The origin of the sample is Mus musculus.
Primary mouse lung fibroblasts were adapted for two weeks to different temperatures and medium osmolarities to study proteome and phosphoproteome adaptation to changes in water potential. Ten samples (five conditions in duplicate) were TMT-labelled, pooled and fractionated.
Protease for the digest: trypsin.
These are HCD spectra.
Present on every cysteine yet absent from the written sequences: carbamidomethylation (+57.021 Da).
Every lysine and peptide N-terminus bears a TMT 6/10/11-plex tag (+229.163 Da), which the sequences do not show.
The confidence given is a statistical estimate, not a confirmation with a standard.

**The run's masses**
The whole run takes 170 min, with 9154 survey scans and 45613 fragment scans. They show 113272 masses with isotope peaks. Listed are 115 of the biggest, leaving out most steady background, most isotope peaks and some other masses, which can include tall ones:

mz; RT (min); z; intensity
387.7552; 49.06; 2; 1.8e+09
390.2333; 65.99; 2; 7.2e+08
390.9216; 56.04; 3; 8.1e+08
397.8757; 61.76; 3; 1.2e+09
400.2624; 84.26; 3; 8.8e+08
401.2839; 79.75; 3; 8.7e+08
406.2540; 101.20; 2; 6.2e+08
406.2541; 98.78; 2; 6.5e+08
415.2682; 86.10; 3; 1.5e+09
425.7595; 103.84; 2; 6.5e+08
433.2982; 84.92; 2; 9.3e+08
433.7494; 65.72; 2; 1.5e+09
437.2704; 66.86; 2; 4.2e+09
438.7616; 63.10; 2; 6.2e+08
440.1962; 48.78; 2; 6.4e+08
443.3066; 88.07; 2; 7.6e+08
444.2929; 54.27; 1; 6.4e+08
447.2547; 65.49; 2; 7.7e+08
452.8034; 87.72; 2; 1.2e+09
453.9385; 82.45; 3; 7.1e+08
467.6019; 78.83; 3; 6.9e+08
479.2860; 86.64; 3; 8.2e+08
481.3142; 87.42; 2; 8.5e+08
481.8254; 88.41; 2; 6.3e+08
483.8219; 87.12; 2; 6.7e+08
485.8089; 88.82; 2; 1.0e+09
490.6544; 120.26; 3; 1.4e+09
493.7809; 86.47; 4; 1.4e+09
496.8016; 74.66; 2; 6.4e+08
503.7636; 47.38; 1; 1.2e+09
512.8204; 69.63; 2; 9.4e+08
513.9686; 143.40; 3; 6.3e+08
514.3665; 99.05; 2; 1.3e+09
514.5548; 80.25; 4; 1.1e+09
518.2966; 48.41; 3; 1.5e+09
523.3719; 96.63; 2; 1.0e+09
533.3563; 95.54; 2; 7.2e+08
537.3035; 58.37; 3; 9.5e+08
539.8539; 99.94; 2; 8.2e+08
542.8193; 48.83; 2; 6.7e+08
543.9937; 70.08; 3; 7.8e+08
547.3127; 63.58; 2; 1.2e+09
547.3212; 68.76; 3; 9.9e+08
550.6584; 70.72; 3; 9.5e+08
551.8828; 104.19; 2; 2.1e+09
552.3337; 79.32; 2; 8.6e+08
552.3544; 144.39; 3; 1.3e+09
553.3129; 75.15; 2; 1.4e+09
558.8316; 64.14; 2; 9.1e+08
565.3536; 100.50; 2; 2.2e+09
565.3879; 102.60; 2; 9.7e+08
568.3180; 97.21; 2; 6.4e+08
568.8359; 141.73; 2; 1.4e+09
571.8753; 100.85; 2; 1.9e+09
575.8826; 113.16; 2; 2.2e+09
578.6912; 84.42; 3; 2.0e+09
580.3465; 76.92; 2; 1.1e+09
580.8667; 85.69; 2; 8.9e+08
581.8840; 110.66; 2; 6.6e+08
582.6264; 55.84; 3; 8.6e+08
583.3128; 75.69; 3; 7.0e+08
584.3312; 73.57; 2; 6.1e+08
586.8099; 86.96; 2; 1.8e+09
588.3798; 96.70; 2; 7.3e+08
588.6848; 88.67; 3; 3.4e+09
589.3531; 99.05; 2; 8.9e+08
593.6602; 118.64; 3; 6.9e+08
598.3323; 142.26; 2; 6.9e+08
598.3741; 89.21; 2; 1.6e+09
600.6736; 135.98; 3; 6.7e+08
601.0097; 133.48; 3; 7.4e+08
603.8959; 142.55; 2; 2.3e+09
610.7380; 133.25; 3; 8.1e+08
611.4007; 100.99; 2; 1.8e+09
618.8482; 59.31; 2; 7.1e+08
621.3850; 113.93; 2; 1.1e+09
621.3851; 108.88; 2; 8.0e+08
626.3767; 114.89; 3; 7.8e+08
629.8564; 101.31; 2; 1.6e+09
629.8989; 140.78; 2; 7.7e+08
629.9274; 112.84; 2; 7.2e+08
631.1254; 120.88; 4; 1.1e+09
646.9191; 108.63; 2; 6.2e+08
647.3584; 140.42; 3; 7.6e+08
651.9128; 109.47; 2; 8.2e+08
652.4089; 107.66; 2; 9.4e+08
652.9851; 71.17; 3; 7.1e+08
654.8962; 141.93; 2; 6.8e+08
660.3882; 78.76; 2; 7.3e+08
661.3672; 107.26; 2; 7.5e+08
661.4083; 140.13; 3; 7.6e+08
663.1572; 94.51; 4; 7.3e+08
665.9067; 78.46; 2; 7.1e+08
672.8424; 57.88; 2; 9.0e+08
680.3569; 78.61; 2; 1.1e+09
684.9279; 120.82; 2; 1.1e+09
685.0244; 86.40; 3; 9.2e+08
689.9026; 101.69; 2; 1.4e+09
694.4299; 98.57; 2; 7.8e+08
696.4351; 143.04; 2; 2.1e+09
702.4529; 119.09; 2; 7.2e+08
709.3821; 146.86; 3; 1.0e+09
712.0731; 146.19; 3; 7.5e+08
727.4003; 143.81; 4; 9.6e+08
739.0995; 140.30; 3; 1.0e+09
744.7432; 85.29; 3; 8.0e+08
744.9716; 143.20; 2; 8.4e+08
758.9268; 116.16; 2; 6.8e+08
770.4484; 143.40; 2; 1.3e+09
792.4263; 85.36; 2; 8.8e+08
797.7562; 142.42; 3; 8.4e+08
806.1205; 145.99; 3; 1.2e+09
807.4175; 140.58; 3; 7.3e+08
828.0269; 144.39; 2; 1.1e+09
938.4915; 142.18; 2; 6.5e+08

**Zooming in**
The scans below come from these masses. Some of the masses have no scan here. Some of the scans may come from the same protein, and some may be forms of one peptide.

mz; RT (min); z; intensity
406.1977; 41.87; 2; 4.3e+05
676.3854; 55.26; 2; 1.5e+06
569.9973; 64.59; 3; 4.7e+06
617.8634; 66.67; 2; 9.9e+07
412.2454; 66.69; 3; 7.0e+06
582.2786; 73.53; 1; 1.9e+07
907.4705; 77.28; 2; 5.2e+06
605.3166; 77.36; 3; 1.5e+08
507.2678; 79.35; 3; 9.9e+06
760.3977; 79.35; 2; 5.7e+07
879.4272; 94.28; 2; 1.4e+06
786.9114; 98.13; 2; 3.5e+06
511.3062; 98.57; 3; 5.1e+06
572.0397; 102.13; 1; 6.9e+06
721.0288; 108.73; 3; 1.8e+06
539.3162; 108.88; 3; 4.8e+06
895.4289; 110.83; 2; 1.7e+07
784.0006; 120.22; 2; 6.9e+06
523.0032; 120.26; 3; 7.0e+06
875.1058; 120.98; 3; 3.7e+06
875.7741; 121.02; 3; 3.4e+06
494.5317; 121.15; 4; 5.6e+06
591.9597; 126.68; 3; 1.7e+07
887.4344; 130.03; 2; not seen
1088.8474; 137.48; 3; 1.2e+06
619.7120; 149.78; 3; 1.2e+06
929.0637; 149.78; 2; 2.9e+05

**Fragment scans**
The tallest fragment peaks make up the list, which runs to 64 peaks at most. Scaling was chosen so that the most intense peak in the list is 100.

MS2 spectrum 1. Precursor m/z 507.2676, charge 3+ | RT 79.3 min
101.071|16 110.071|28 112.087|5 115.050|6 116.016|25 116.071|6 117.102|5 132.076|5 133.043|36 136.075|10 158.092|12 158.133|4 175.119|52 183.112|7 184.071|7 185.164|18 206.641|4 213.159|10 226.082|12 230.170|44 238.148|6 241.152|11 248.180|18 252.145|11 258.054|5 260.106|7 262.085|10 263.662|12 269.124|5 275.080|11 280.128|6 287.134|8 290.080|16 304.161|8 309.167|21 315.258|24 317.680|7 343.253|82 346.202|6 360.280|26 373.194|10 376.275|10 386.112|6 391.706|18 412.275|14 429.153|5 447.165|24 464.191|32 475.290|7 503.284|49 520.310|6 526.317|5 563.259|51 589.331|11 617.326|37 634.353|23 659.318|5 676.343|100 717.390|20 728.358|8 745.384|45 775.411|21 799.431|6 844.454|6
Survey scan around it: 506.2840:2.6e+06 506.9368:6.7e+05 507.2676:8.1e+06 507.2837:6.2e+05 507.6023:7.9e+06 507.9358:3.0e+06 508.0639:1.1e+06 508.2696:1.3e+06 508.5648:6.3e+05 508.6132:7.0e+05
Top candidate: ICNQVLVCER (secure, 99%)
Source protein: Succinate--CoA ligase [ADP-forming] subunit beta, mitochondrial (Sucla2, Q9Z2I9)
Ions assigned:
* 101.07 = Q immonium
* 112.09 = R-NH3 immonium
* 133.04 = C(cam) immonium
* 158.09 = y1-NH3
* 175.12 = y1
* 185.16 = VL-CO internal
* 213.16 = VL internal
* 230.17 = whole tag
* 260.11 = VC internal
* 262.09 = CE-CO internal
* 275.08 = CN internal
* 287.13 = y2-NH3
* 290.08 = CE internal
* 304.16 = y2
* 315.26 = a1
* 343.25 = b1
* 447.17 = y3-NH3
* 464.19 = y3
* 475.29 = a2
* 503.28 = b2
* 563.26 = y4
* 589.33 = a3
* 617.33 = b3
* 659.32 = y5-NH3
* 676.34 = y5
* 717.39 = a4
* 728.36 = b4-NH3
* 745.38 = b4
* 775.41 = y6
* 844.45 = b5

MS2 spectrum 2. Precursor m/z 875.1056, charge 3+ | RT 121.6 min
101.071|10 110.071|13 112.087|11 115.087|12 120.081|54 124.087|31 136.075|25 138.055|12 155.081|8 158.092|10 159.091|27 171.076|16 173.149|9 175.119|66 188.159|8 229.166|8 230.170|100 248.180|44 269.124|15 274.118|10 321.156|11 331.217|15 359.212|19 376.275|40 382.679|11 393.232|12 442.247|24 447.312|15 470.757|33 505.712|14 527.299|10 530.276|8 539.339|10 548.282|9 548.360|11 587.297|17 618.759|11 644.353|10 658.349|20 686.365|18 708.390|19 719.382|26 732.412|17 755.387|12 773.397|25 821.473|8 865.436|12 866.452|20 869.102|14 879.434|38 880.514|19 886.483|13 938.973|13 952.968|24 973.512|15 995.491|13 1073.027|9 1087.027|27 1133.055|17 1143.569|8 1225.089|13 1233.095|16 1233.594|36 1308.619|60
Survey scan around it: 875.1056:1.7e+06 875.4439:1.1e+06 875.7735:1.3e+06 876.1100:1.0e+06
Top candidate: EGNGVSISWRPSEEFPGNLYR (secure, 99%)
Source protein: StAR-related lipid transfer protein 5 (Stard5, Q9EPQ7)
Ions assigned:
* 112.09 = R-NH3 immonium
* 120.08 = F immonium
* 136.08 = Y immonium
* 155.08 = PG internal
* 158.09 = y1-NH3
* 159.09 = W immonium
* 175.12 = y1
* 230.17 = whole tag
* 269.12 = PGN internal
* 274.12 = SW internal
* 321.16 = y2-NH3
* 331.22 = a1
* 359.21 = b1
* 530.28 = b3
* 548.28 = y4-NH3
* 587.30 = b4
* 658.35 = b10++
* 686.37 = b5
* 719.38 = y6
* 755.39 = b6-H2O
* 773.40 = b6
* 866.45 = y7
* 869.10 = p-H2O+++
* 879.43 = b14++
* 886.48 = b7
* 952.97 = b15++
* 973.51 = b8
* 995.49 = y8
* 1087.03 = b18++
* 1133.06 = y20++
* 1143.57 = b19++
* 1308.62 = y11

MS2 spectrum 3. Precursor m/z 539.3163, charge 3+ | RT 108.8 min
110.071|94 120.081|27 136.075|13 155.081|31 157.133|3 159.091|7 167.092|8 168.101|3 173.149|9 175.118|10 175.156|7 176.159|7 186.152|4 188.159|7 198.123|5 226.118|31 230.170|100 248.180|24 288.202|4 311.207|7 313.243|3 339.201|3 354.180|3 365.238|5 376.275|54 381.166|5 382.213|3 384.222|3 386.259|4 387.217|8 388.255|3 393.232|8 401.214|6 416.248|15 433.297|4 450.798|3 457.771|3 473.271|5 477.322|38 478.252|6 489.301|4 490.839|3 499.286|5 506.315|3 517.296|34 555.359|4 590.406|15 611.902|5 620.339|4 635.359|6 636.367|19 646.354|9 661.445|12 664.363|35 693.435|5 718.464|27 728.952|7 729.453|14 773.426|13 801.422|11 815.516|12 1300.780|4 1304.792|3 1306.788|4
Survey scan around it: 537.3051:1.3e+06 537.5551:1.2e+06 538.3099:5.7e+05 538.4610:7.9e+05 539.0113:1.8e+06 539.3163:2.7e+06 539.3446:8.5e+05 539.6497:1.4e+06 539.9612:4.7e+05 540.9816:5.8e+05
Top candidate: WTFHPGALTK (secure, 99%)
Source protein: E3 ubiquitin-protein ligase MIB2 (Mib2, Q8R516)
Ions assigned:
* 110.07 = H immonium
* 120.08 = F immonium
* 155.08 = PG internal
* 159.09 = W immonium
* 226.12 = PGA internal
* 230.17 = whole tag
* 339.20 = PGAL internal
* 376.28 = y1
* 388.26 = a1
* 401.21 = b4++
* 416.25 = b1
* 477.32 = y2
* 478.25 = b6++
* 489.30 = a2
* 499.29 = b2-H2O
* 517.30 = b2
* 590.41 = y3
* 636.37 = a3
* 646.35 = b3-H2O
* 661.45 = y4
* 664.36 = b3
* 718.46 = y5
* 773.43 = a4
* 801.42 = b4
* 815.52 = y6

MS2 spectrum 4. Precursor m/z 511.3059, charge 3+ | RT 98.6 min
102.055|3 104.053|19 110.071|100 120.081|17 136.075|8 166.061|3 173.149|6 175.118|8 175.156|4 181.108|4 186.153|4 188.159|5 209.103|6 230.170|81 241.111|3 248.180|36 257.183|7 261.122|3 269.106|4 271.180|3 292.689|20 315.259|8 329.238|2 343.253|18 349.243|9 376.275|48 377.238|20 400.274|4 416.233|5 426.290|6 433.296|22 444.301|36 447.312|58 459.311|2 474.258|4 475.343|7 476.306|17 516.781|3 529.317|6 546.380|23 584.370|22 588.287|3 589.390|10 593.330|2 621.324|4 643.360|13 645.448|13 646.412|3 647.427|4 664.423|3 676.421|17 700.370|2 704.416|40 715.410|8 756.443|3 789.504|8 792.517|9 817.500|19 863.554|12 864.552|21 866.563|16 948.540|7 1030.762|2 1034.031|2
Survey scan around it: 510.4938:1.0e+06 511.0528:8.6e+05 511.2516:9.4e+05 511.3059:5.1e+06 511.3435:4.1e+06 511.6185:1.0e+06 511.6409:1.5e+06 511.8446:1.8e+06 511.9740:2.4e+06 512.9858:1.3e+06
Top candidate: ITPYLMHAK (secure, 99%)
Source protein: Ral GTPase activating protein, alpha subunit 1 (Ralgapa1, A0A2I3BRX9)
Ions assigned:
* 104.05 = M immonium
* 110.07 = H immonium
* 136.08 = Y immonium
* 181.11 = HA-CO internal
* 209.10 = HA internal
* 230.17 = whole tag
* 241.11 = MH-CO internal
* 261.12 = PY internal
* 269.11 = MH internal
* 292.69 = y3++
* 315.26 = a1
* 343.25 = b1
* 376.28 = y1
* 426.29 = b2-H2O
* 444.30 = b2
* 447.31 = y2
* 584.37 = y3
* 676.42 = a4
* 704.42 = b4
* 715.41 = y4
* 789.50 = a5
* 817.50 = b5
* 948.54 = b6

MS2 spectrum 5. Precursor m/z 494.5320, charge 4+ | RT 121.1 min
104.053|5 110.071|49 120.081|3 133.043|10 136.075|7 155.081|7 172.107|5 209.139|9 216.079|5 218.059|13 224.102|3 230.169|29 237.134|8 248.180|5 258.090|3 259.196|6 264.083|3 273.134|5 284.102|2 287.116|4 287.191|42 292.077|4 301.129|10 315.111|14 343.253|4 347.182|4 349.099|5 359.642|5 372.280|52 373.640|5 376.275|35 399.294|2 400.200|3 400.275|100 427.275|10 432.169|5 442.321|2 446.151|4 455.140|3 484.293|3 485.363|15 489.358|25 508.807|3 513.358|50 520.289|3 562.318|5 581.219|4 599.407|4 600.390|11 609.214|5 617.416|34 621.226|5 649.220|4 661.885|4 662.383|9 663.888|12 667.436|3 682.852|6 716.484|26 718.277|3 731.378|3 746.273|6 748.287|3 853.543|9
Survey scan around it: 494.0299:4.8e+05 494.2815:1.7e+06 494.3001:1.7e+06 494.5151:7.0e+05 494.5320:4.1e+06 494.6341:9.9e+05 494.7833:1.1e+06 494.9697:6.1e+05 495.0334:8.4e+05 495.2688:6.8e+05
Top candidate: GLLPGCMYHVQLK picked at isotope +1 (secure, 99%)
Source protein: BOS complex subunit NOMO1 (Nomo1, Q6GQT9)
Ions assigned:
* 104.05 = M immonium
* 110.07 = H immonium
* 133.04 = C(cam) immonium
* 136.08 = Y immonium
* 155.08 = PG internal
* 209.14 = HV-CO internal
* 218.06 = GC internal
* 230.17 = whole tag
* 237.13 = HV internal
* 259.20 = a1
* 264.08 = CM-CO internal
* 273.13 = YH-CO internal
* 287.19 = b1
* 292.08 = CM internal
* 301.13 = YH internal
* 315.11 = PGC internal
* 349.10 = GCM internal
* 372.28 = a2
* 376.28 = y1
* 400.20 = YHV internal
* 400.28 = b2
* 427.28 = y5++
* 432.17 = MYH internal
* 446.15 = PGCM internal
* 455.14 = CMY internal
* 485.36 = a3
* 489.36 = y2
* 508.81 = y6++
* 513.36 = b3
* 599.41 = y3-H2O
* 600.39 = y3-NH3
* 609.21 = PGCMY internal
* 617.42 = y3
* 667.44 = b5
* 682.85 = y9++
* 716.48 = y4
* 731.38 = y10++
* 746.27 = PGCMYH internal
* 853.54 = y5

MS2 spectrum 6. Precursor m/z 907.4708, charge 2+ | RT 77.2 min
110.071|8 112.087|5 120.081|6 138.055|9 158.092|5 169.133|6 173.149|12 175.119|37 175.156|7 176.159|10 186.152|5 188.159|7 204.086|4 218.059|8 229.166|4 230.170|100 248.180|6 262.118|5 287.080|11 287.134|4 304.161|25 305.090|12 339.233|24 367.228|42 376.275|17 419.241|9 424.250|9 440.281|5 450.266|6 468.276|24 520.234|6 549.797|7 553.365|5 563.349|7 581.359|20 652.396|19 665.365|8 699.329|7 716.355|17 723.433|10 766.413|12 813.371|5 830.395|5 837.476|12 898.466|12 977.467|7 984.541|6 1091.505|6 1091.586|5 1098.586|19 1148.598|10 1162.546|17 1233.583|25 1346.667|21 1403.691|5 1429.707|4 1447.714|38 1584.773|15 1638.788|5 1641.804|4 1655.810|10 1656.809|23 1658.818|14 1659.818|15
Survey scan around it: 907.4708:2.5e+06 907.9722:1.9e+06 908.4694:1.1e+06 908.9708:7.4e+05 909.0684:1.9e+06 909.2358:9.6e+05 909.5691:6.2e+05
Top candidate: HTLAANFNPVSEER (secure, 99%)
Source protein: Cation-dependent mannose-6-phosphate receptor (M6pr, P24668)
Ions assigned:
* 110.07 = H immonium
* 112.09 = R-NH3 immonium
* 120.08 = F immonium
* 158.09 = y1-NH3
* 175.12 = y1
* 230.17 = whole tag
* 262.12 = NF internal
* 287.13 = y2-NH3
* 304.16 = y2
* 339.23 = a1
* 367.23 = b1
* 440.28 = a2
* 450.27 = b2-H2O
* 468.28 = b2
* 520.23 = y4
* 549.80 = b8++
* 553.37 = a3
* 563.35 = b3-H2O
* 581.36 = b3
* 652.40 = b4
* 699.33 = y6-NH3
* 716.36 = y6
* 723.43 = b5
* 813.37 = y7-NH3
* 830.40 = y7
* 837.48 = b6
* 898.47 = p-H2O++
* 977.47 = y8
* 984.54 = b7
* 1091.51 = y9
* 1098.59 = b8
* 1162.55 = y10
* 1233.58 = y11
* 1346.67 = y12
* 1429.71 = y13-H2O
* 1447.71 = y13

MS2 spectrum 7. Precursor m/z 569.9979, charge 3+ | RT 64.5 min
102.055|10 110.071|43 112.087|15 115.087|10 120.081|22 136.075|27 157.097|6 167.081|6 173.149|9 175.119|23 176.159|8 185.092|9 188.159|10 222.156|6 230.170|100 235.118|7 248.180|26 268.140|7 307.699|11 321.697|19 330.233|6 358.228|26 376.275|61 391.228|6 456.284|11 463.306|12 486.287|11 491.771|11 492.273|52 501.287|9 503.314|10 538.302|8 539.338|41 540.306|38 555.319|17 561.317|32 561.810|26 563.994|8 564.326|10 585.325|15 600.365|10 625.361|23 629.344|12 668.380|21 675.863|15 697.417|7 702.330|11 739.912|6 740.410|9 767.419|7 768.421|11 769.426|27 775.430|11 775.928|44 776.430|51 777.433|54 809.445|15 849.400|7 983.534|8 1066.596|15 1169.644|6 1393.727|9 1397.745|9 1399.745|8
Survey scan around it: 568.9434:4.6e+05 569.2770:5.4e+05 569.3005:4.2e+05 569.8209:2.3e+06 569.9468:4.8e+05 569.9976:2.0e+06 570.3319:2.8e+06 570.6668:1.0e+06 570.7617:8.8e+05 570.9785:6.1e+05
Top candidate: QQRPSLTEYK (secure, 99%)
Source protein: IQ calmodulin-binding motif-containing protein 1 (Iqcb1, Q8BP00)
Ions assigned:
* 102.06 = E immonium
* 112.09 = R-NH3 immonium
* 136.08 = Y immonium
* 230.17 = whole tag
* 321.70 = b3++
* 330.23 = a1
* 358.23 = b1
* 376.28 = y1
* 486.29 = b2
* 539.34 = y2
* 563.99 = p-H2O+++
* 564.33 = p-NH3+++
* 585.33 = b8++
* 625.36 = b3-NH3
* 668.38 = y3
* 769.43 = y4
* 809.45 = b5-NH3
* 1066.60 = y7
* 1169.64 = b8

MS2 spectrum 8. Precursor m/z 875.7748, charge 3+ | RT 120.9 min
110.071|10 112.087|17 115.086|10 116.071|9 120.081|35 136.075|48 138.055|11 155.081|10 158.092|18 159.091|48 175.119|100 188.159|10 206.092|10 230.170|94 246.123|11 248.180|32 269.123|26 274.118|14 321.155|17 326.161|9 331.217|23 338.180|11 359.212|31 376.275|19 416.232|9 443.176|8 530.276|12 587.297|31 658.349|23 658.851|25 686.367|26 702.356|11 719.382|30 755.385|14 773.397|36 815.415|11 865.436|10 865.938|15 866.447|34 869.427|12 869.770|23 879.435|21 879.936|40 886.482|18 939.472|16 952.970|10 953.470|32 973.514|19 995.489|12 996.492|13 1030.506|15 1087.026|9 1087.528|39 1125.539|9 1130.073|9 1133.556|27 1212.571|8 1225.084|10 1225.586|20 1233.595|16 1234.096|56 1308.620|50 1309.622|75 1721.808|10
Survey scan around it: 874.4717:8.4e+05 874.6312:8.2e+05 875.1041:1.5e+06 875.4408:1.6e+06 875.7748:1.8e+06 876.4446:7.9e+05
Top candidate: EGNGVSISWRPSEEFPGNLYR picked at isotope +2 (secure, 99%)
Source protein: StAR-related lipid transfer protein 5 (Stard5, Q9EPQ7)
Ions assigned:
* 112.09 = R-NH3 immonium
* 120.08 = F immonium
* 136.08 = Y immonium
* 155.08 = PG internal
* 158.09 = y1-NH3
* 159.09 = W immonium
* 175.12 = y1
* 230.17 = whole tag
* 246.12 = SW-CO internal
* 269.12 = PGN internal
* 274.12 = SW internal
* 321.16 = y2-NH3
* 331.22 = a1
* 338.18 = y2
* 359.21 = b1
* 416.23 = b2
* 443.18 = PSEE internal
* 530.28 = b3
* 587.30 = b4
* 658.35 = b10++
* 658.85 = b10++ isotope
* 686.37 = b5
* 702.36 = y6-NH3
* 719.38 = y6
* 755.39 = b6-H2O
* 773.40 = b6
* 866.45 = y7
* 879.44 = b14++
* 879.94 = b14++ isotope
* 886.48 = b7
* 952.97 = b15++
* 953.47 = b15++ isotope
* 973.51 = b8
* 995.49 = y8
* 996.49 = y8 isotope
* 1087.03 = b18++
* 1087.53 = b18++ isotope
* 1308.62 = y11
* 1309.62 = y11 isotope

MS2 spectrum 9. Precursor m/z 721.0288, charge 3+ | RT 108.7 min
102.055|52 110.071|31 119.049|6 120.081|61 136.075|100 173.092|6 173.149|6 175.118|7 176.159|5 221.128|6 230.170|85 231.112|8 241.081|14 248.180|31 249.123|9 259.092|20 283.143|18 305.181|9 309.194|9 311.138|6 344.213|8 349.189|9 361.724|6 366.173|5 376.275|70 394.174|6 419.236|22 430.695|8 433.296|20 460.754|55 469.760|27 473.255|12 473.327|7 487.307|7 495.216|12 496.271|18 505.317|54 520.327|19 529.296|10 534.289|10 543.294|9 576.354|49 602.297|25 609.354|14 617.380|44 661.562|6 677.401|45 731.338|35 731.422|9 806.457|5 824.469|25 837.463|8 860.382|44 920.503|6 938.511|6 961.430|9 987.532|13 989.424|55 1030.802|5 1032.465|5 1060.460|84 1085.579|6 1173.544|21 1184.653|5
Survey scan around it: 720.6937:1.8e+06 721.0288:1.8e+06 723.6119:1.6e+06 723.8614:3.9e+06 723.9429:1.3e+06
Top candidate: NEEEEEAIYFTAEK picked at isotope +1 (secure, 99%)
Source protein: Stromal interaction molecule 2 (Stim2, P83093)
Ions assigned:
* 102.06 = E immonium
* 120.08 = F immonium
* 136.08 = Y immonium
* 173.09 = TA internal
* 221.13 = FT-CO internal
* 230.17 = whole tag
* 231.11 = FT-H2O internal
* 241.08 = EE-H2O internal
* 249.12 = FT internal
* 259.09 = EE internal
* 283.14 = YF-CO internal
* 311.14 = YF internal
* 344.21 = b1
* 376.28 = y1
* 473.26 = b2
* 487.31 = y2-H2O
* 505.32 = y2
* 576.35 = y3
* 602.30 = b3
* 677.40 = y4
* 731.34 = b4
* 806.46 = y5-H2O
* 824.47 = y5
* 860.38 = b5
* 961.43 = a6
* 987.53 = y6
* 989.42 = b6
* 1032.47 = a7
* 1060.46 = b7
* 1173.54 = b8

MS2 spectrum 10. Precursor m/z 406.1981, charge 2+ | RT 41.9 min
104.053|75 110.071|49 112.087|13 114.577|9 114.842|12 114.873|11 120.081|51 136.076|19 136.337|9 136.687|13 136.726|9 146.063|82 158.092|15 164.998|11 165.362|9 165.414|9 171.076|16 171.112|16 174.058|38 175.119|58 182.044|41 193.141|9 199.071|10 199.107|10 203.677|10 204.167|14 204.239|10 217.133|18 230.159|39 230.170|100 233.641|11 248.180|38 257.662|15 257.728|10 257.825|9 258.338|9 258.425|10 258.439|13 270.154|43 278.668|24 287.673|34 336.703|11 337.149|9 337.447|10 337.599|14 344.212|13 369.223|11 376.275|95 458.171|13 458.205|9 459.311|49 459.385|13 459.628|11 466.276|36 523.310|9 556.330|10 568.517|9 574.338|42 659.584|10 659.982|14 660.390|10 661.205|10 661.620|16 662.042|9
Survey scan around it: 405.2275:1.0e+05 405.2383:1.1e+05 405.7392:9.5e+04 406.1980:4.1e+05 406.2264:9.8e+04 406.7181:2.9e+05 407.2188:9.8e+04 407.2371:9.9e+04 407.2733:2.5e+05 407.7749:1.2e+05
Top candidate: unassigned

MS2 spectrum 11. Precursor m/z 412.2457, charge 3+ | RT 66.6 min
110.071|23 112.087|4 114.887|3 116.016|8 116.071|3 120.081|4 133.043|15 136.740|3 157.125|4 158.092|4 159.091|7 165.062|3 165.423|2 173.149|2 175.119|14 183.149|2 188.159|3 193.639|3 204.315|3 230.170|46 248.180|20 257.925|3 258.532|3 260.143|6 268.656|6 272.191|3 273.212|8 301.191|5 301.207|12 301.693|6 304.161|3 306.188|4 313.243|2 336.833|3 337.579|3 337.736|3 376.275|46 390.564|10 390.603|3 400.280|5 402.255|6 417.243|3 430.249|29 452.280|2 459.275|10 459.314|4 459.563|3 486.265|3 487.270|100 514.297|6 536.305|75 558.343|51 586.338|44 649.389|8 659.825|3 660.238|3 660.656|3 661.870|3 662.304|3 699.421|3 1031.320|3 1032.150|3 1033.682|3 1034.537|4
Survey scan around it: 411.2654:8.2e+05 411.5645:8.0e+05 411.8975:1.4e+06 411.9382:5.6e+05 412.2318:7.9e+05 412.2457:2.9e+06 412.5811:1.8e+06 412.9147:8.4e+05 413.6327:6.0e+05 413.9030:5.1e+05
Top candidate: AEGVICK (secure, 98%)
Source protein: Retinol-binding protein 1 (Rbp1, Q00915)
Ions assigned:
* 133.04 = C(cam) immonium
* 230.17 = whole tag
* 260.14 = y2-NH3++
* 268.66 = y2++
* 273.21 = a1
* 301.21 = b1
* 376.28 = y1
* 402.26 = a2
* 430.25 = b2
* 459.28 = a3
* 487.27 = b3
* 536.31 = y2
* 558.34 = a4
* 586.34 = b4
* 649.39 = y3
* 699.42 = b5

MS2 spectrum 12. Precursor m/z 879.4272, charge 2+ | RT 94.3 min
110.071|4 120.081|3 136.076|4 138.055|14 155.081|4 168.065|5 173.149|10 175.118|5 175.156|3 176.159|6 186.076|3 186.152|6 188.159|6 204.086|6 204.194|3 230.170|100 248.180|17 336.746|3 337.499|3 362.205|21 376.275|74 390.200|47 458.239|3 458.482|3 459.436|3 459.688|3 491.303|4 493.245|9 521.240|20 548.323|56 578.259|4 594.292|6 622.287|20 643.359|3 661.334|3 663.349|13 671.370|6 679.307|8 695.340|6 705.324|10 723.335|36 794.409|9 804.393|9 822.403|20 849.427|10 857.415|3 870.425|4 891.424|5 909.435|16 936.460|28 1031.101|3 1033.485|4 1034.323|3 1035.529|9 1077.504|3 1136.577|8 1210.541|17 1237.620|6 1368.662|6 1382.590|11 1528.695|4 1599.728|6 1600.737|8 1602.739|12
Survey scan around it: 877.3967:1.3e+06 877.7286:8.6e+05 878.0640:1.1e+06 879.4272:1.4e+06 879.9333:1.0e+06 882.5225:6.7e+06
Top candidate: CMTTVSWDGDK (probable, 90%)
Source protein: Retinol-binding protein 1 (Rbp1, Q00915)
Ions assigned:
* 230.17 = whole tag
* 362.21 = a1
* 376.28 = y1
* 390.20 = b1
* 491.30 = y2
* 493.25 = a2
* 521.24 = b2
* 548.32 = y3
* 594.29 = a3
* 622.29 = b3
* 663.35 = y4
* 695.34 = a4
* 705.32 = b4-H2O
* 723.34 = b4
* 794.41 = a5
* 804.39 = b5-H2O
* 822.40 = b5
* 849.43 = y5
* 870.43 = p-H2O++
* 891.42 = b6-H2O
* 909.44 = b6
* 936.46 = y6
* 1035.53 = y7
* 1077.50 = b7-H2O
* 1136.58 = y8
* 1210.54 = b8
* 1237.62 = y9
* 1368.66 = y10
* 1382.59 = b10

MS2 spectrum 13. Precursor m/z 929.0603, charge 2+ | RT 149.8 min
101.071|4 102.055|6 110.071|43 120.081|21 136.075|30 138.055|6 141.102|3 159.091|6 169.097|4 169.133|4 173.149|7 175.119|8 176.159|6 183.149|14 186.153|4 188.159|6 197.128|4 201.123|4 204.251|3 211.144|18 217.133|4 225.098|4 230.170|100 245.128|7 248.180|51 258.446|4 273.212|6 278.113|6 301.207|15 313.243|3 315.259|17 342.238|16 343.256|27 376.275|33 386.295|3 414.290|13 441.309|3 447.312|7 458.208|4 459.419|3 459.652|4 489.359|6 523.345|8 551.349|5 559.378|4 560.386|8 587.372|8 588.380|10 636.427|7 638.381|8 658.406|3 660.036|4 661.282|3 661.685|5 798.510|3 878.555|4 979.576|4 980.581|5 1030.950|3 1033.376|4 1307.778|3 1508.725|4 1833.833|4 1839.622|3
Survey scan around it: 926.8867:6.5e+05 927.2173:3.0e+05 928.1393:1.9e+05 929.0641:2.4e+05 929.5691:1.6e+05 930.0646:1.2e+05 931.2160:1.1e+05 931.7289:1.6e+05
Top candidate: ALHSILDEILFK (secure, 99%)
Source protein: IQ calmodulin-binding motif-containing protein 1 (Iqcb1, Q8BP00)
Ions assigned:
* 102.06 = E immonium
* 110.07 = H immonium
* 120.08 = F immonium
* 230.17 = whole tag
* 273.21 = a1
* 301.21 = b1
* 376.28 = y1
* 386.30 = a2
* 414.29 = b2
* 523.35 = y2
* 551.35 = b3
* 636.43 = y3
* 638.38 = b4
* 878.56 = y5
* 979.58 = b7

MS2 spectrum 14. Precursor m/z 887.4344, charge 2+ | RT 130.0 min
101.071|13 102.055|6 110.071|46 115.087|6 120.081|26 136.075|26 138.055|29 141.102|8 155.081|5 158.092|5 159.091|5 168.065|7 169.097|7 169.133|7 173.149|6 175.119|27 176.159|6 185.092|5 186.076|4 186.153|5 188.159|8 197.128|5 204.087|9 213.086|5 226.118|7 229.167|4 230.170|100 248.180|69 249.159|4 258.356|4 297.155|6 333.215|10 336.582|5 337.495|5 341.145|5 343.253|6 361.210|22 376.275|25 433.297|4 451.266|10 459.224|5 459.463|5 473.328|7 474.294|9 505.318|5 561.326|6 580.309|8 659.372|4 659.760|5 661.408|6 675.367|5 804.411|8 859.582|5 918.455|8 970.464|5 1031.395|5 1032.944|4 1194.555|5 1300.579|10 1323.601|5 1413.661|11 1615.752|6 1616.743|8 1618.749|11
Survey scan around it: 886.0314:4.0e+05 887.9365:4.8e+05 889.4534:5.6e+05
Top candidate: MLSNENFEEYLR (secure, 99%)
Source protein: Retinol-binding protein 1 (Rbp1, Q00915)
Ions assigned:
* 102.06 = E immonium
* 120.08 = F immonium
* 136.08 = Y immonium
* 158.09 = y1-NH3
* 175.12 = y1
* 230.17 = whole tag
* 333.22 = a1
* 361.21 = b1
* 451.27 = y3
* 474.29 = b2
* 561.33 = b3
* 580.31 = y4
* 675.37 = b4
* 804.41 = b5
* 918.46 = b6
* 970.46 = y7
* 1194.56 = b8
* 1300.58 = y10
* 1323.60 = b9
* 1413.66 = y11

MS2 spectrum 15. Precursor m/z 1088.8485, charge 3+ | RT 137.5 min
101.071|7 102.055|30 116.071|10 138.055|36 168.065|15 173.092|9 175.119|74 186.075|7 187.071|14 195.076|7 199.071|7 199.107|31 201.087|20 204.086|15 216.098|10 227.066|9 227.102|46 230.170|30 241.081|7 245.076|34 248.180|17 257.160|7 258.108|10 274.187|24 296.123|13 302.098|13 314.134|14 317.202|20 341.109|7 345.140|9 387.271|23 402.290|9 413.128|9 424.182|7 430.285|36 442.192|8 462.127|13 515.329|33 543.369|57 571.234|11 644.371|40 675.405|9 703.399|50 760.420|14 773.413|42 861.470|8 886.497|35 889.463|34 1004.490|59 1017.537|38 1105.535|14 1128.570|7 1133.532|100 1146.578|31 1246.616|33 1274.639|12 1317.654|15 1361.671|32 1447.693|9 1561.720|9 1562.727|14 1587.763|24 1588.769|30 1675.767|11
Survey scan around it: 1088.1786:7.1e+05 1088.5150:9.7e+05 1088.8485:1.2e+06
Top candidate: SILCGEDEIAEDNPESQEMLEEQLVR picked at isotope +2 (secure, 99%)
Source protein: Exportin-5 (Xpo5, Q924C1)
Ions assigned:
* 101.07 = Q immonium
* 102.06 = E immonium
* 173.09 = AE-CO internal
* 175.12 = y1
* 187.07 = GE internal
* 199.11 = PE-CO internal
* 201.09 = AE internal
* 216.10 = SQ internal
* 227.07 = ED-H2O internal
* 227.10 = PE internal
* 230.17 = whole tag
* 245.08 = ED internal
* 257.16 = y2-NH3
* 258.11 = QE internal
* 274.19 = y2
* 296.12 = PES-H2O internal
* 302.10 = GED internal
* 314.13 = PES internal
* 317.20 = b1
* 345.14 = ESQ internal
* 387.27 = y3
* 402.29 = a2
* 430.29 = b2
* 442.19 = PESQ internal
* 462.13 = CGED internal
* 515.33 = y4
* 543.37 = b3
* 571.23 = PESQE internal
* 644.37 = y5
* 675.41 = a4
* 703.40 = b4
* 760.42 = b5
* 773.41 = y6
* 861.47 = a6
* 886.50 = y7
* 889.46 = b6
* 1004.49 = b7
* 1017.54 = y8
* 1105.54 = a8
* 1128.57 = y9-H2O
* 1133.53 = b8
* 1146.58 = y9
* 1246.62 = b9
* 1274.64 = y10
* 1317.65 = b10
* 1361.67 = y11
* 1561.72 = b12
* 1562.73 = b12 isotope
* 1587.76 = y13
* 1588.77 = y13 isotope
* 1675.77 = b13

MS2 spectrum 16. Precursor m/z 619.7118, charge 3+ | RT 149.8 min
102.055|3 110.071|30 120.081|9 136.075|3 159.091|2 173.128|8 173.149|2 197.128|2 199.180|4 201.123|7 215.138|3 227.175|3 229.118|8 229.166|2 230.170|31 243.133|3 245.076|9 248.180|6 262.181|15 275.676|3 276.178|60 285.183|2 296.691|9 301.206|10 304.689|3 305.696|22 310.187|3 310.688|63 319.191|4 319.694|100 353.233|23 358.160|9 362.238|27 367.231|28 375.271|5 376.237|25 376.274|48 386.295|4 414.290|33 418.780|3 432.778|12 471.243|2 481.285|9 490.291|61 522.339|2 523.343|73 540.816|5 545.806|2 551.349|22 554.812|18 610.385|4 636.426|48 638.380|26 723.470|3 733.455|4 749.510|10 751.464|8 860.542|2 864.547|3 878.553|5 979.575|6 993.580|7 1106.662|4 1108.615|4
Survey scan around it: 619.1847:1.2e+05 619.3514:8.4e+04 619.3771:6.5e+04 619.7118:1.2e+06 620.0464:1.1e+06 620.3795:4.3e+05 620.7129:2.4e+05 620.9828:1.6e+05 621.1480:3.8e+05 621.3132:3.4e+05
The same neutral mass as scan 13, in a different charge state and at about the same time. Shared peaks include scan 13's b2, b3, b4, b7, y1, y2, y3 and y5.
Top candidate: ALHSILDEILFK (secure, 99%)
Source protein: IQ calmodulin-binding motif-containing protein 1 (Iqcb1, Q8BP00)
Ions assigned:
* 102.06 = E immonium
* 110.07 = H immonium
* 120.08 = F immonium
* 173.13 = SI-CO internal
* 199.18 = IL-CO internal
* 201.12 = SI internal
* 215.14 = EI-CO internal
* 227.18 = IL internal
* 229.12 = LD internal
* 230.17 = whole tag
* 243.13 = EI internal
* 245.08 = DE internal
* 276.18 = b3++
* 301.21 = b1
* 310.69 = b4-H2O++
* 319.69 = b4++
* 358.16 = LDE internal
* 367.23 = b5-H2O++
* 376.24 = b5++
* 376.27 = y1
* 386.30 = a2
* 414.29 = b2
* 432.78 = b6++
* 471.24 = ILDE internal
* 481.29 = b7-H2O++
* 490.29 = b7++
* 523.34 = y2
* 545.81 = b8-H2O++
* 551.35 = b3
* 554.81 = b8++
* 610.39 = a4
* 636.43 = y3
* 638.38 = b4
* 723.47 = a5
* 733.46 = b5-H2O
* 749.51 = y4
* 751.46 = b5
* 860.54 = y5-H2O
* 864.55 = b6
* 878.55 = y5
* 979.58 = b7
* 993.58 = y6
* 1106.66 = y7
* 1108.62 = b8

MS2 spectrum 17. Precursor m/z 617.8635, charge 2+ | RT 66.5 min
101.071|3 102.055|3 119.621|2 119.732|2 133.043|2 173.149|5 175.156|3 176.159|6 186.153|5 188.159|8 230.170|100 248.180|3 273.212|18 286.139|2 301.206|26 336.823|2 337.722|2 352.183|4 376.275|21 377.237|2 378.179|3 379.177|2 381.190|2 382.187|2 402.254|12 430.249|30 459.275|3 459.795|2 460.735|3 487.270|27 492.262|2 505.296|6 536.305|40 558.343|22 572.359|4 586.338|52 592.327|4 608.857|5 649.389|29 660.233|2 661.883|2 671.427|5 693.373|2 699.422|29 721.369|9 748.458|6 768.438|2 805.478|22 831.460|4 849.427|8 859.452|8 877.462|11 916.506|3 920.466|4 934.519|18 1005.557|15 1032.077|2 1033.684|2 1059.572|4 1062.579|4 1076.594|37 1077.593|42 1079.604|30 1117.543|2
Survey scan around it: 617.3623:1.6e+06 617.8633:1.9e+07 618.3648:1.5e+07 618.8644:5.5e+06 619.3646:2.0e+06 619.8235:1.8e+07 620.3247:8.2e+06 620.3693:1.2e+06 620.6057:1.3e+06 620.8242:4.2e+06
Same neutral mass as scan 11, in a different charge state and at about the same time. Recurring here: that scan's b1, b2, b3, b4, b5, y1, y2 and y3.
Top candidate: AEGVICK (secure, 99%)
Source protein: Retinol-binding protein 1 (Rbp1, Q00915)
Ions assigned:
* 102.06 = E immonium
* 133.04 = C(cam) immonium
* 230.17 = whole tag
* 273.21 = a1
* 286.14 = EGV internal
* 301.21 = b1
* 376.28 = y1
* 402.25 = a2
* 430.25 = b2
* 459.28 = a3
* 487.27 = b3
* 536.31 = y2
* 558.34 = a4
* 586.34 = b4
* 608.86 = p-H2O++
* 649.39 = y3
* 671.43 = a5
* 699.42 = b5
* 748.46 = y4
* 805.48 = y5
* 831.46 = a6
* 859.45 = b6
* 916.51 = y6-H2O
* 934.52 = y6

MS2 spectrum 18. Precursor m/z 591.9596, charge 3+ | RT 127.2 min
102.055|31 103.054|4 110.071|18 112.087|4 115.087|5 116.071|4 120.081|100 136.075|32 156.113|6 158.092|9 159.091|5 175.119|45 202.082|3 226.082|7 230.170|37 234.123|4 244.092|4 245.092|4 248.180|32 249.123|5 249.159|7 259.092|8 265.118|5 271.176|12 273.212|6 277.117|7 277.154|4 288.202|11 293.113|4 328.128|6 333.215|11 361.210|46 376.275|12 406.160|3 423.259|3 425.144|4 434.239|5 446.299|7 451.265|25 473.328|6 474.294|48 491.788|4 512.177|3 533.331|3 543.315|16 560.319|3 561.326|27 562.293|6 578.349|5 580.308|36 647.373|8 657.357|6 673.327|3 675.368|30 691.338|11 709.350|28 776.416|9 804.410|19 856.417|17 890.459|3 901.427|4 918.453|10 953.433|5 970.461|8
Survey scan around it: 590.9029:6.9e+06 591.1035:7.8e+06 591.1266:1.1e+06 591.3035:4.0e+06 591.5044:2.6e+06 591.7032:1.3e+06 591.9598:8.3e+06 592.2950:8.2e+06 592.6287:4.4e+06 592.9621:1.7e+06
The same neutral mass as scan 14, at another charge, but 3 min earlier. Shared peaks include scan 14's b3, b4, b5, b6, y1, y3, y4 and y7.
Top candidate: MLSNENFEEYLR (secure, 99%)
Source protein: Retinol-binding protein 1 (Rbp1, Q00915)
Ions assigned:
* 102.06 = E immonium
* 112.09 = R-NH3 immonium
* 120.08 = F immonium
* 136.08 = Y immonium
* 158.09 = y1-NH3
* 175.12 = y1
* 202.08 = SN internal
* 226.08 = NE-H2O internal
* 230.17 = whole tag
* 244.09 = NE internal
* 249.12 = FE-CO internal
* 249.16 = YL-CO internal
* 259.09 = EE internal
* 265.12 = EY-CO internal
* 271.18 = y2-NH3
* 277.12 = FE internal
* 277.15 = YL internal
* 288.20 = y2
* 293.11 = EY internal
* 333.22 = a1
* 361.21 = b1
* 406.16 = FEE internal
* 434.24 = y3-NH3
* 446.30 = a2
* 451.27 = y3
* 474.29 = b2
* 533.33 = a3
* 543.32 = b3-H2O
* 561.33 = b3
* 562.29 = y4-H2O
* 580.31 = y4
* 647.37 = a4
* 657.36 = b4-H2O
* 675.37 = b4
* 691.34 = y5-H2O
* 709.35 = y5
* 776.42 = a5
* 804.41 = b5
* 856.42 = y6
* 890.46 = a6
* 901.43 = b6-NH3
* 918.45 = b6
* 953.43 = y7-NH3
* 970.46 = y7

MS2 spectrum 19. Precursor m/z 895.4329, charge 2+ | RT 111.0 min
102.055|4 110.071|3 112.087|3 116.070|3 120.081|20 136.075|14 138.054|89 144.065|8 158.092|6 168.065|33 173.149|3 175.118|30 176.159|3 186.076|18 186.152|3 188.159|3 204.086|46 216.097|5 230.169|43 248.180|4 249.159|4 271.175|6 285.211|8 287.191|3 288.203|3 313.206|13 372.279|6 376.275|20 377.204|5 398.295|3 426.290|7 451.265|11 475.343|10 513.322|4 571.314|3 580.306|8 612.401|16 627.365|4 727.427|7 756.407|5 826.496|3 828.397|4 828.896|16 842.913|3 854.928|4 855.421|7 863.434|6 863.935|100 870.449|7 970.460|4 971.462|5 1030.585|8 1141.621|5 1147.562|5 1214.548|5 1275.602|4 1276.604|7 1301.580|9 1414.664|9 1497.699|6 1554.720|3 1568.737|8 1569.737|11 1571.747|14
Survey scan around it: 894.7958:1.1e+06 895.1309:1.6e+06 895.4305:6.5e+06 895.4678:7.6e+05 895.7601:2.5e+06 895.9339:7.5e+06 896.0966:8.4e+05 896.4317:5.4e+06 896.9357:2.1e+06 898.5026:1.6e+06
Relative to scan 18, this peptide measures about 15.99 Da heavier. Shared peaks include scan 18's y1, y2, y3, y4 and y7. Moved by the same mass: that scan's b1 to 377.20.
Top candidate: M[Oxidation]LSNENFEEYLR (probable, 90%)
Source protein: Retinol-binding protein 1 (Rbp1, Q00915)
Ions assigned:
* 102.06 = E immonium
* 112.09 = R-NH3 immonium
* 120.08 = F immonium
* 136.08 = Y immonium
* 158.09 = y1-NH3
* 175.12 = y1
* 230.17 = whole tag
* 271.18 = y2-NH3
* 288.20 = y2
* 377.20 = b1
* 426.29 = b2-CH4SO
* 451.27 = y3
* 513.32 = b3-CH4SO
* 580.31 = y4
* 627.37 = b4-CH4SO
* 756.41 = b5-CH4SO
* 863.43 = p-CH4SO++
* 870.45 = b6-CH4SO
* 970.46 = y7
* 971.46 = y7 isotope
* 1275.60 = b9-CH4SO

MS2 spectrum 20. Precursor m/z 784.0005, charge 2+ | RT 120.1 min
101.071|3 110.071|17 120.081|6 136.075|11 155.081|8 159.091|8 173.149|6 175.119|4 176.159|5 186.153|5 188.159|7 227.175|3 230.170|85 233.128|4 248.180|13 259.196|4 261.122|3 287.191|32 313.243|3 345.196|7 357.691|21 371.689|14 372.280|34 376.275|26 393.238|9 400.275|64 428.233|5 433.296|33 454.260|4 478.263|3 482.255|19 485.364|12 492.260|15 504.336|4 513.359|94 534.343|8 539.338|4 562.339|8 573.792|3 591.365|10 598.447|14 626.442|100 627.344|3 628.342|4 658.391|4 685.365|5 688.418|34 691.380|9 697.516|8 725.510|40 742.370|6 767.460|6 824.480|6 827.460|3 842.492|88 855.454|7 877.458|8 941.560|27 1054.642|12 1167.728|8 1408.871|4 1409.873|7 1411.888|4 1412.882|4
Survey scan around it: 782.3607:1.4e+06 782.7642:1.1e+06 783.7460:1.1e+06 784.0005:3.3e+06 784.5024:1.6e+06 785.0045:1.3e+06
Top candidate: GILLVGPPGTGK (secure, 99%)
Source protein: ATP-dependent zinc metalloprotease YME1L1 (Yme1l1, O88967)
Ions assigned:
* 155.08 = GP internal
* 227.18 = IL internal
* 230.17 = whole tag
* 259.20 = a1
* 287.19 = b1
* 372.28 = a2
* 376.28 = y1
* 393.24 = y6++
* 400.28 = b2
* 433.30 = y2
* 485.36 = a3
* 513.36 = b3
* 534.34 = y3
* 591.37 = y4
* 598.45 = a4
* 626.44 = b4
* 688.42 = y5
* 697.52 = a5
* 725.51 = b5
* 767.46 = y6-H2O
* 824.48 = y7-H2O
* 842.49 = y7
* 941.56 = y8
* 1054.64 = y9
* 1167.73 = y10
Apparently also in the isolation window: DHPYIQYNVLWEEGK/3 at m/z 783.75, with b2 482.26, y3 562.34, y4 691.38, b4 742.37, b5 855.45, y5 877.46

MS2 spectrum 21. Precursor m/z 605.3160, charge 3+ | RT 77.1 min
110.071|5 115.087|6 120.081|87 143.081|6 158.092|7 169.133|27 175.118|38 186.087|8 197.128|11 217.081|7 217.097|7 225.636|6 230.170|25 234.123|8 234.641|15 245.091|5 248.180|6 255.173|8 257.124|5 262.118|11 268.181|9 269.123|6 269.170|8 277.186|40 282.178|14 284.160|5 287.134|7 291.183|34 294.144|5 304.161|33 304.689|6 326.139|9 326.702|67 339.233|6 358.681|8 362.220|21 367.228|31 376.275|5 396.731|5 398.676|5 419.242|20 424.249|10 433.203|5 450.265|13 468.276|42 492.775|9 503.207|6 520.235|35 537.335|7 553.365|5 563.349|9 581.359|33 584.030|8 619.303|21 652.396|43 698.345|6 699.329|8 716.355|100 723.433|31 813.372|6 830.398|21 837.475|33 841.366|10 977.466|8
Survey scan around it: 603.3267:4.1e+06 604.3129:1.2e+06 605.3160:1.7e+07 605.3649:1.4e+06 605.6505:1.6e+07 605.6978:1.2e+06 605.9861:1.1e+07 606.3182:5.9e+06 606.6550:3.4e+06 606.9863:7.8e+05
The same neutral mass as scan 6, in a different charge state and at about the same time. The peaks in common include that scan's b5, b6, y1, y2, y4, y6, y7 and y8.
Top candidate: HTLAANFNPVSEER (secure, 99%)
Source protein: Cation-dependent mannose-6-phosphate receptor (M6pr, P24668)
Ions assigned:
* 110.07 = H immonium
* 115.09 = AA-CO internal
* 120.08 = F immonium
* 143.08 = AA internal
* 158.09 = y1-NH3
* 169.13 = PV-CO internal
* 175.12 = y1
* 186.09 = AN internal
* 197.13 = PV internal
* 217.08 = SE internal
* 225.64 = b2-H2O++
* 230.17 = whole tag
* 234.12 = NF-CO internal
* 234.64 = b2++
* 257.12 = AAN internal
* 262.12 = NF internal
* 282.18 = b3-H2O++
* 284.16 = PVS internal
* 287.13 = y2-NH3
* 291.18 = b3++
* 304.16 = y2
* 326.70 = b4++
* 339.23 = a1
* 358.68 = y6++
* 362.22 = b5++
* 367.23 = b1
* 419.24 = b6++
* 433.20 = y3
* 450.27 = b2-H2O
* 468.28 = b2
* 492.78 = b7++
* 503.21 = y4-NH3
* 520.24 = y4
* 553.37 = a3
* 563.35 = b3-H2O
* 581.36 = b3
* 619.30 = y5
* 652.40 = b4
* 698.35 = y6-H2O
* 699.33 = y6-NH3
* 716.36 = y6
* 723.43 = b5
* 813.37 = y7-NH3
* 830.40 = y7
* 837.48 = b6
* 977.47 = y8

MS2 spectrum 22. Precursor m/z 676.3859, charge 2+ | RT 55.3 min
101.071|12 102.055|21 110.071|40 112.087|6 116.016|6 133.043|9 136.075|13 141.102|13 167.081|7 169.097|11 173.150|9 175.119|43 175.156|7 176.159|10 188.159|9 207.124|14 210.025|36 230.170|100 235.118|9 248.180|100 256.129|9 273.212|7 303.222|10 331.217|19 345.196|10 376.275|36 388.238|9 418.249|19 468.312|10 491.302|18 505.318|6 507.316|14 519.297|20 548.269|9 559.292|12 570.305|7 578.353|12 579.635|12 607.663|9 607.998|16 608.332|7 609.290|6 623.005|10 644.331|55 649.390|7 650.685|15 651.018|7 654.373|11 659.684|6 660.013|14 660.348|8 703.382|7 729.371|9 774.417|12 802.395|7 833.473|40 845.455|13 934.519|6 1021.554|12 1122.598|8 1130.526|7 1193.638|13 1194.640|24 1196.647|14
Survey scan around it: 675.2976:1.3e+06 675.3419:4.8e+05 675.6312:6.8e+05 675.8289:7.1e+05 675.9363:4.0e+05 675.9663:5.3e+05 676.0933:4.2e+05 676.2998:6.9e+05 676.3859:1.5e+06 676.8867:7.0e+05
Top candidate: TSTPSAAMK (secure, 99%)
Source protein: StAR-related lipid transfer protein 5 (Stard5, Q9EPQ7)
Ions assigned:
* 230.17 = whole tag
* 256.13 = PSA internal
* 303.22 = a1
* 331.22 = b1
* 376.28 = y1
* 418.25 = b2
* 491.30 = a3
* 507.32 = y2
* 519.30 = b3
* 578.35 = y3
* 649.39 = y4
* 703.38 = b5
* 774.42 = b6
* 833.47 = y6
* 845.46 = b7
* 934.52 = y7
* 1021.55 = y8

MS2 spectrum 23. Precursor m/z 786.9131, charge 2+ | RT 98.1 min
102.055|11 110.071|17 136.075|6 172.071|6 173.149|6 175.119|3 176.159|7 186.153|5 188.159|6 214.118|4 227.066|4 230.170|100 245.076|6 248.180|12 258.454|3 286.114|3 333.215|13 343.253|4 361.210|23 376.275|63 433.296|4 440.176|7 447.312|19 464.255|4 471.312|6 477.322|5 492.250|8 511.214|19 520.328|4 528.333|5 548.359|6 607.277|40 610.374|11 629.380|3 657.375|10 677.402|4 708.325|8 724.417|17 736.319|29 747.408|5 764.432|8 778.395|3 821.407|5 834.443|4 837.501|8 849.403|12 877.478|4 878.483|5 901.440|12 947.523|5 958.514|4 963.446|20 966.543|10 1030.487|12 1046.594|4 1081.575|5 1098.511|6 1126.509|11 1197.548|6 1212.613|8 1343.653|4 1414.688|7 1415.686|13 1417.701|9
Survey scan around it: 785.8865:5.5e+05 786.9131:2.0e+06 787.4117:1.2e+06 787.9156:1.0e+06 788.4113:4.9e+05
Top candidate: MMDEINYAK (secure, 99%)
Source protein: Stromal interaction molecule 2 (Stim2, P83093)
Ions assigned:
* 102.06 = E immonium
* 136.08 = Y immonium
* 227.07 = DE-H2O internal
* 230.17 = whole tag
* 245.08 = DE internal
* 333.22 = a1
* 361.21 = b1
* 376.28 = y1
* 447.31 = y2
* 464.26 = a2
* 492.25 = b2
* 607.28 = b3
* 610.37 = y3
* 708.33 = a4
* 724.42 = y4
* 736.32 = b4
* 778.40 = p-NH3++
* 821.41 = a5
* 837.50 = y5
* 849.40 = b5
* 963.45 = b6
* 966.54 = y6
* 1081.58 = y7
* 1098.51 = a7
* 1126.51 = b7
* 1197.55 = b8
* 1212.61 = y8

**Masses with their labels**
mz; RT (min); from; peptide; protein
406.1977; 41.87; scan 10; no label; -
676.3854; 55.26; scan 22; TSTPSAAMK; Stard5
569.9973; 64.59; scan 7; QQRPSLTEYK; Iqcb1
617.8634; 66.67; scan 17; AEGVICK; Rbp1
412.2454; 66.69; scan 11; AEGVICK; Rbp1
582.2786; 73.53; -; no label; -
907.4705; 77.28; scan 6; HTLAANFNPVSEER; M6pr
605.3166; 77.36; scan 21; HTLAANFNPVSEER; M6pr
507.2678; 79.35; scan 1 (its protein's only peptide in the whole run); ICNQVLVCER; Sucla2 (rests on one peptide)
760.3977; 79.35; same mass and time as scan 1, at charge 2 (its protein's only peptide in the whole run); ICNQVLVCER; Sucla2 (rests on one peptide)
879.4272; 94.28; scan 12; CMTTVSWDGDK; Rbp1
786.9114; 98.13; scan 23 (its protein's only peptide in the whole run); MMDEINYAK; Stim2 (rests on one peptide)
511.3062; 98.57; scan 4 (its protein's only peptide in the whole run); ITPYLMHAK; Ralgapa1 (rests on one peptide)
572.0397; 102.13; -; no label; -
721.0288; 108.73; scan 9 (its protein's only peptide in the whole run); NEEEEEAIYFTAEK picked at isotope +1; Stim2 (rests on one peptide)
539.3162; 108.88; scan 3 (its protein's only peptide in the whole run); WTFHPGALTK; Mib2 (rests on one peptide)
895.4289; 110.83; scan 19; M[Oxidation]LSNENFEEYLR; Rbp1
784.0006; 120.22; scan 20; GILLVGPPGTGK; Yme1l1
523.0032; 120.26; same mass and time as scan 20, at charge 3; GILLVGPPGTGK; Yme1l1
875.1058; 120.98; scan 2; EGNGVSISWRPSEEFPGNLYR; Stard5
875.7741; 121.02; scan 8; EGNGVSISWRPSEEFPGNLYR picked at isotope +2; Stard5
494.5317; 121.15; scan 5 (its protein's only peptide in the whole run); GLLPGCMYHVQLK picked at isotope +1; Nomo1 (rests on one peptide)
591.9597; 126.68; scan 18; MLSNENFEEYLR; Rbp1
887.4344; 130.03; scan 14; MLSNENFEEYLR; Rbp1
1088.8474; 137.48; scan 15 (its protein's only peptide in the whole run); SILCGEDEIAEDNPESQEMLEEQLVR picked at isotope +2; Xpo5 (rests on one peptide)
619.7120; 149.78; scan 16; ALHSILDEILFK; Iqcb1
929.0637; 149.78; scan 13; ALHSILDEILFK; Iqcb1

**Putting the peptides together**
- Scans 2, 8 and 22: 2 peptides of StAR-related lipid transfer protein 5 (Stard5, Q9EPQ7). These scans cover residues 32-52 and 101-109 of its 213 residues.
- Scans 7, 13 and 16: 2 peptides of IQ calmodulin-binding motif-containing protein 1 (Iqcb1, Q8BP00). These scans cover residues 206-217 and 409-418 of its 598 residues.
- Scans 9 and 23: 2 peptides of Stromal interaction molecule 2 (Stim2, P83093). These scans cover residues 290-298 and 573-586 of its 746 residues.
- Scans 11, 12, 14, 17, 18 and 19: 3 peptides of Retinol-binding protein 1 (Rbp1, Q00915). These scans cover residues 11-22, 83-93 and 122-128 of its 135 residues.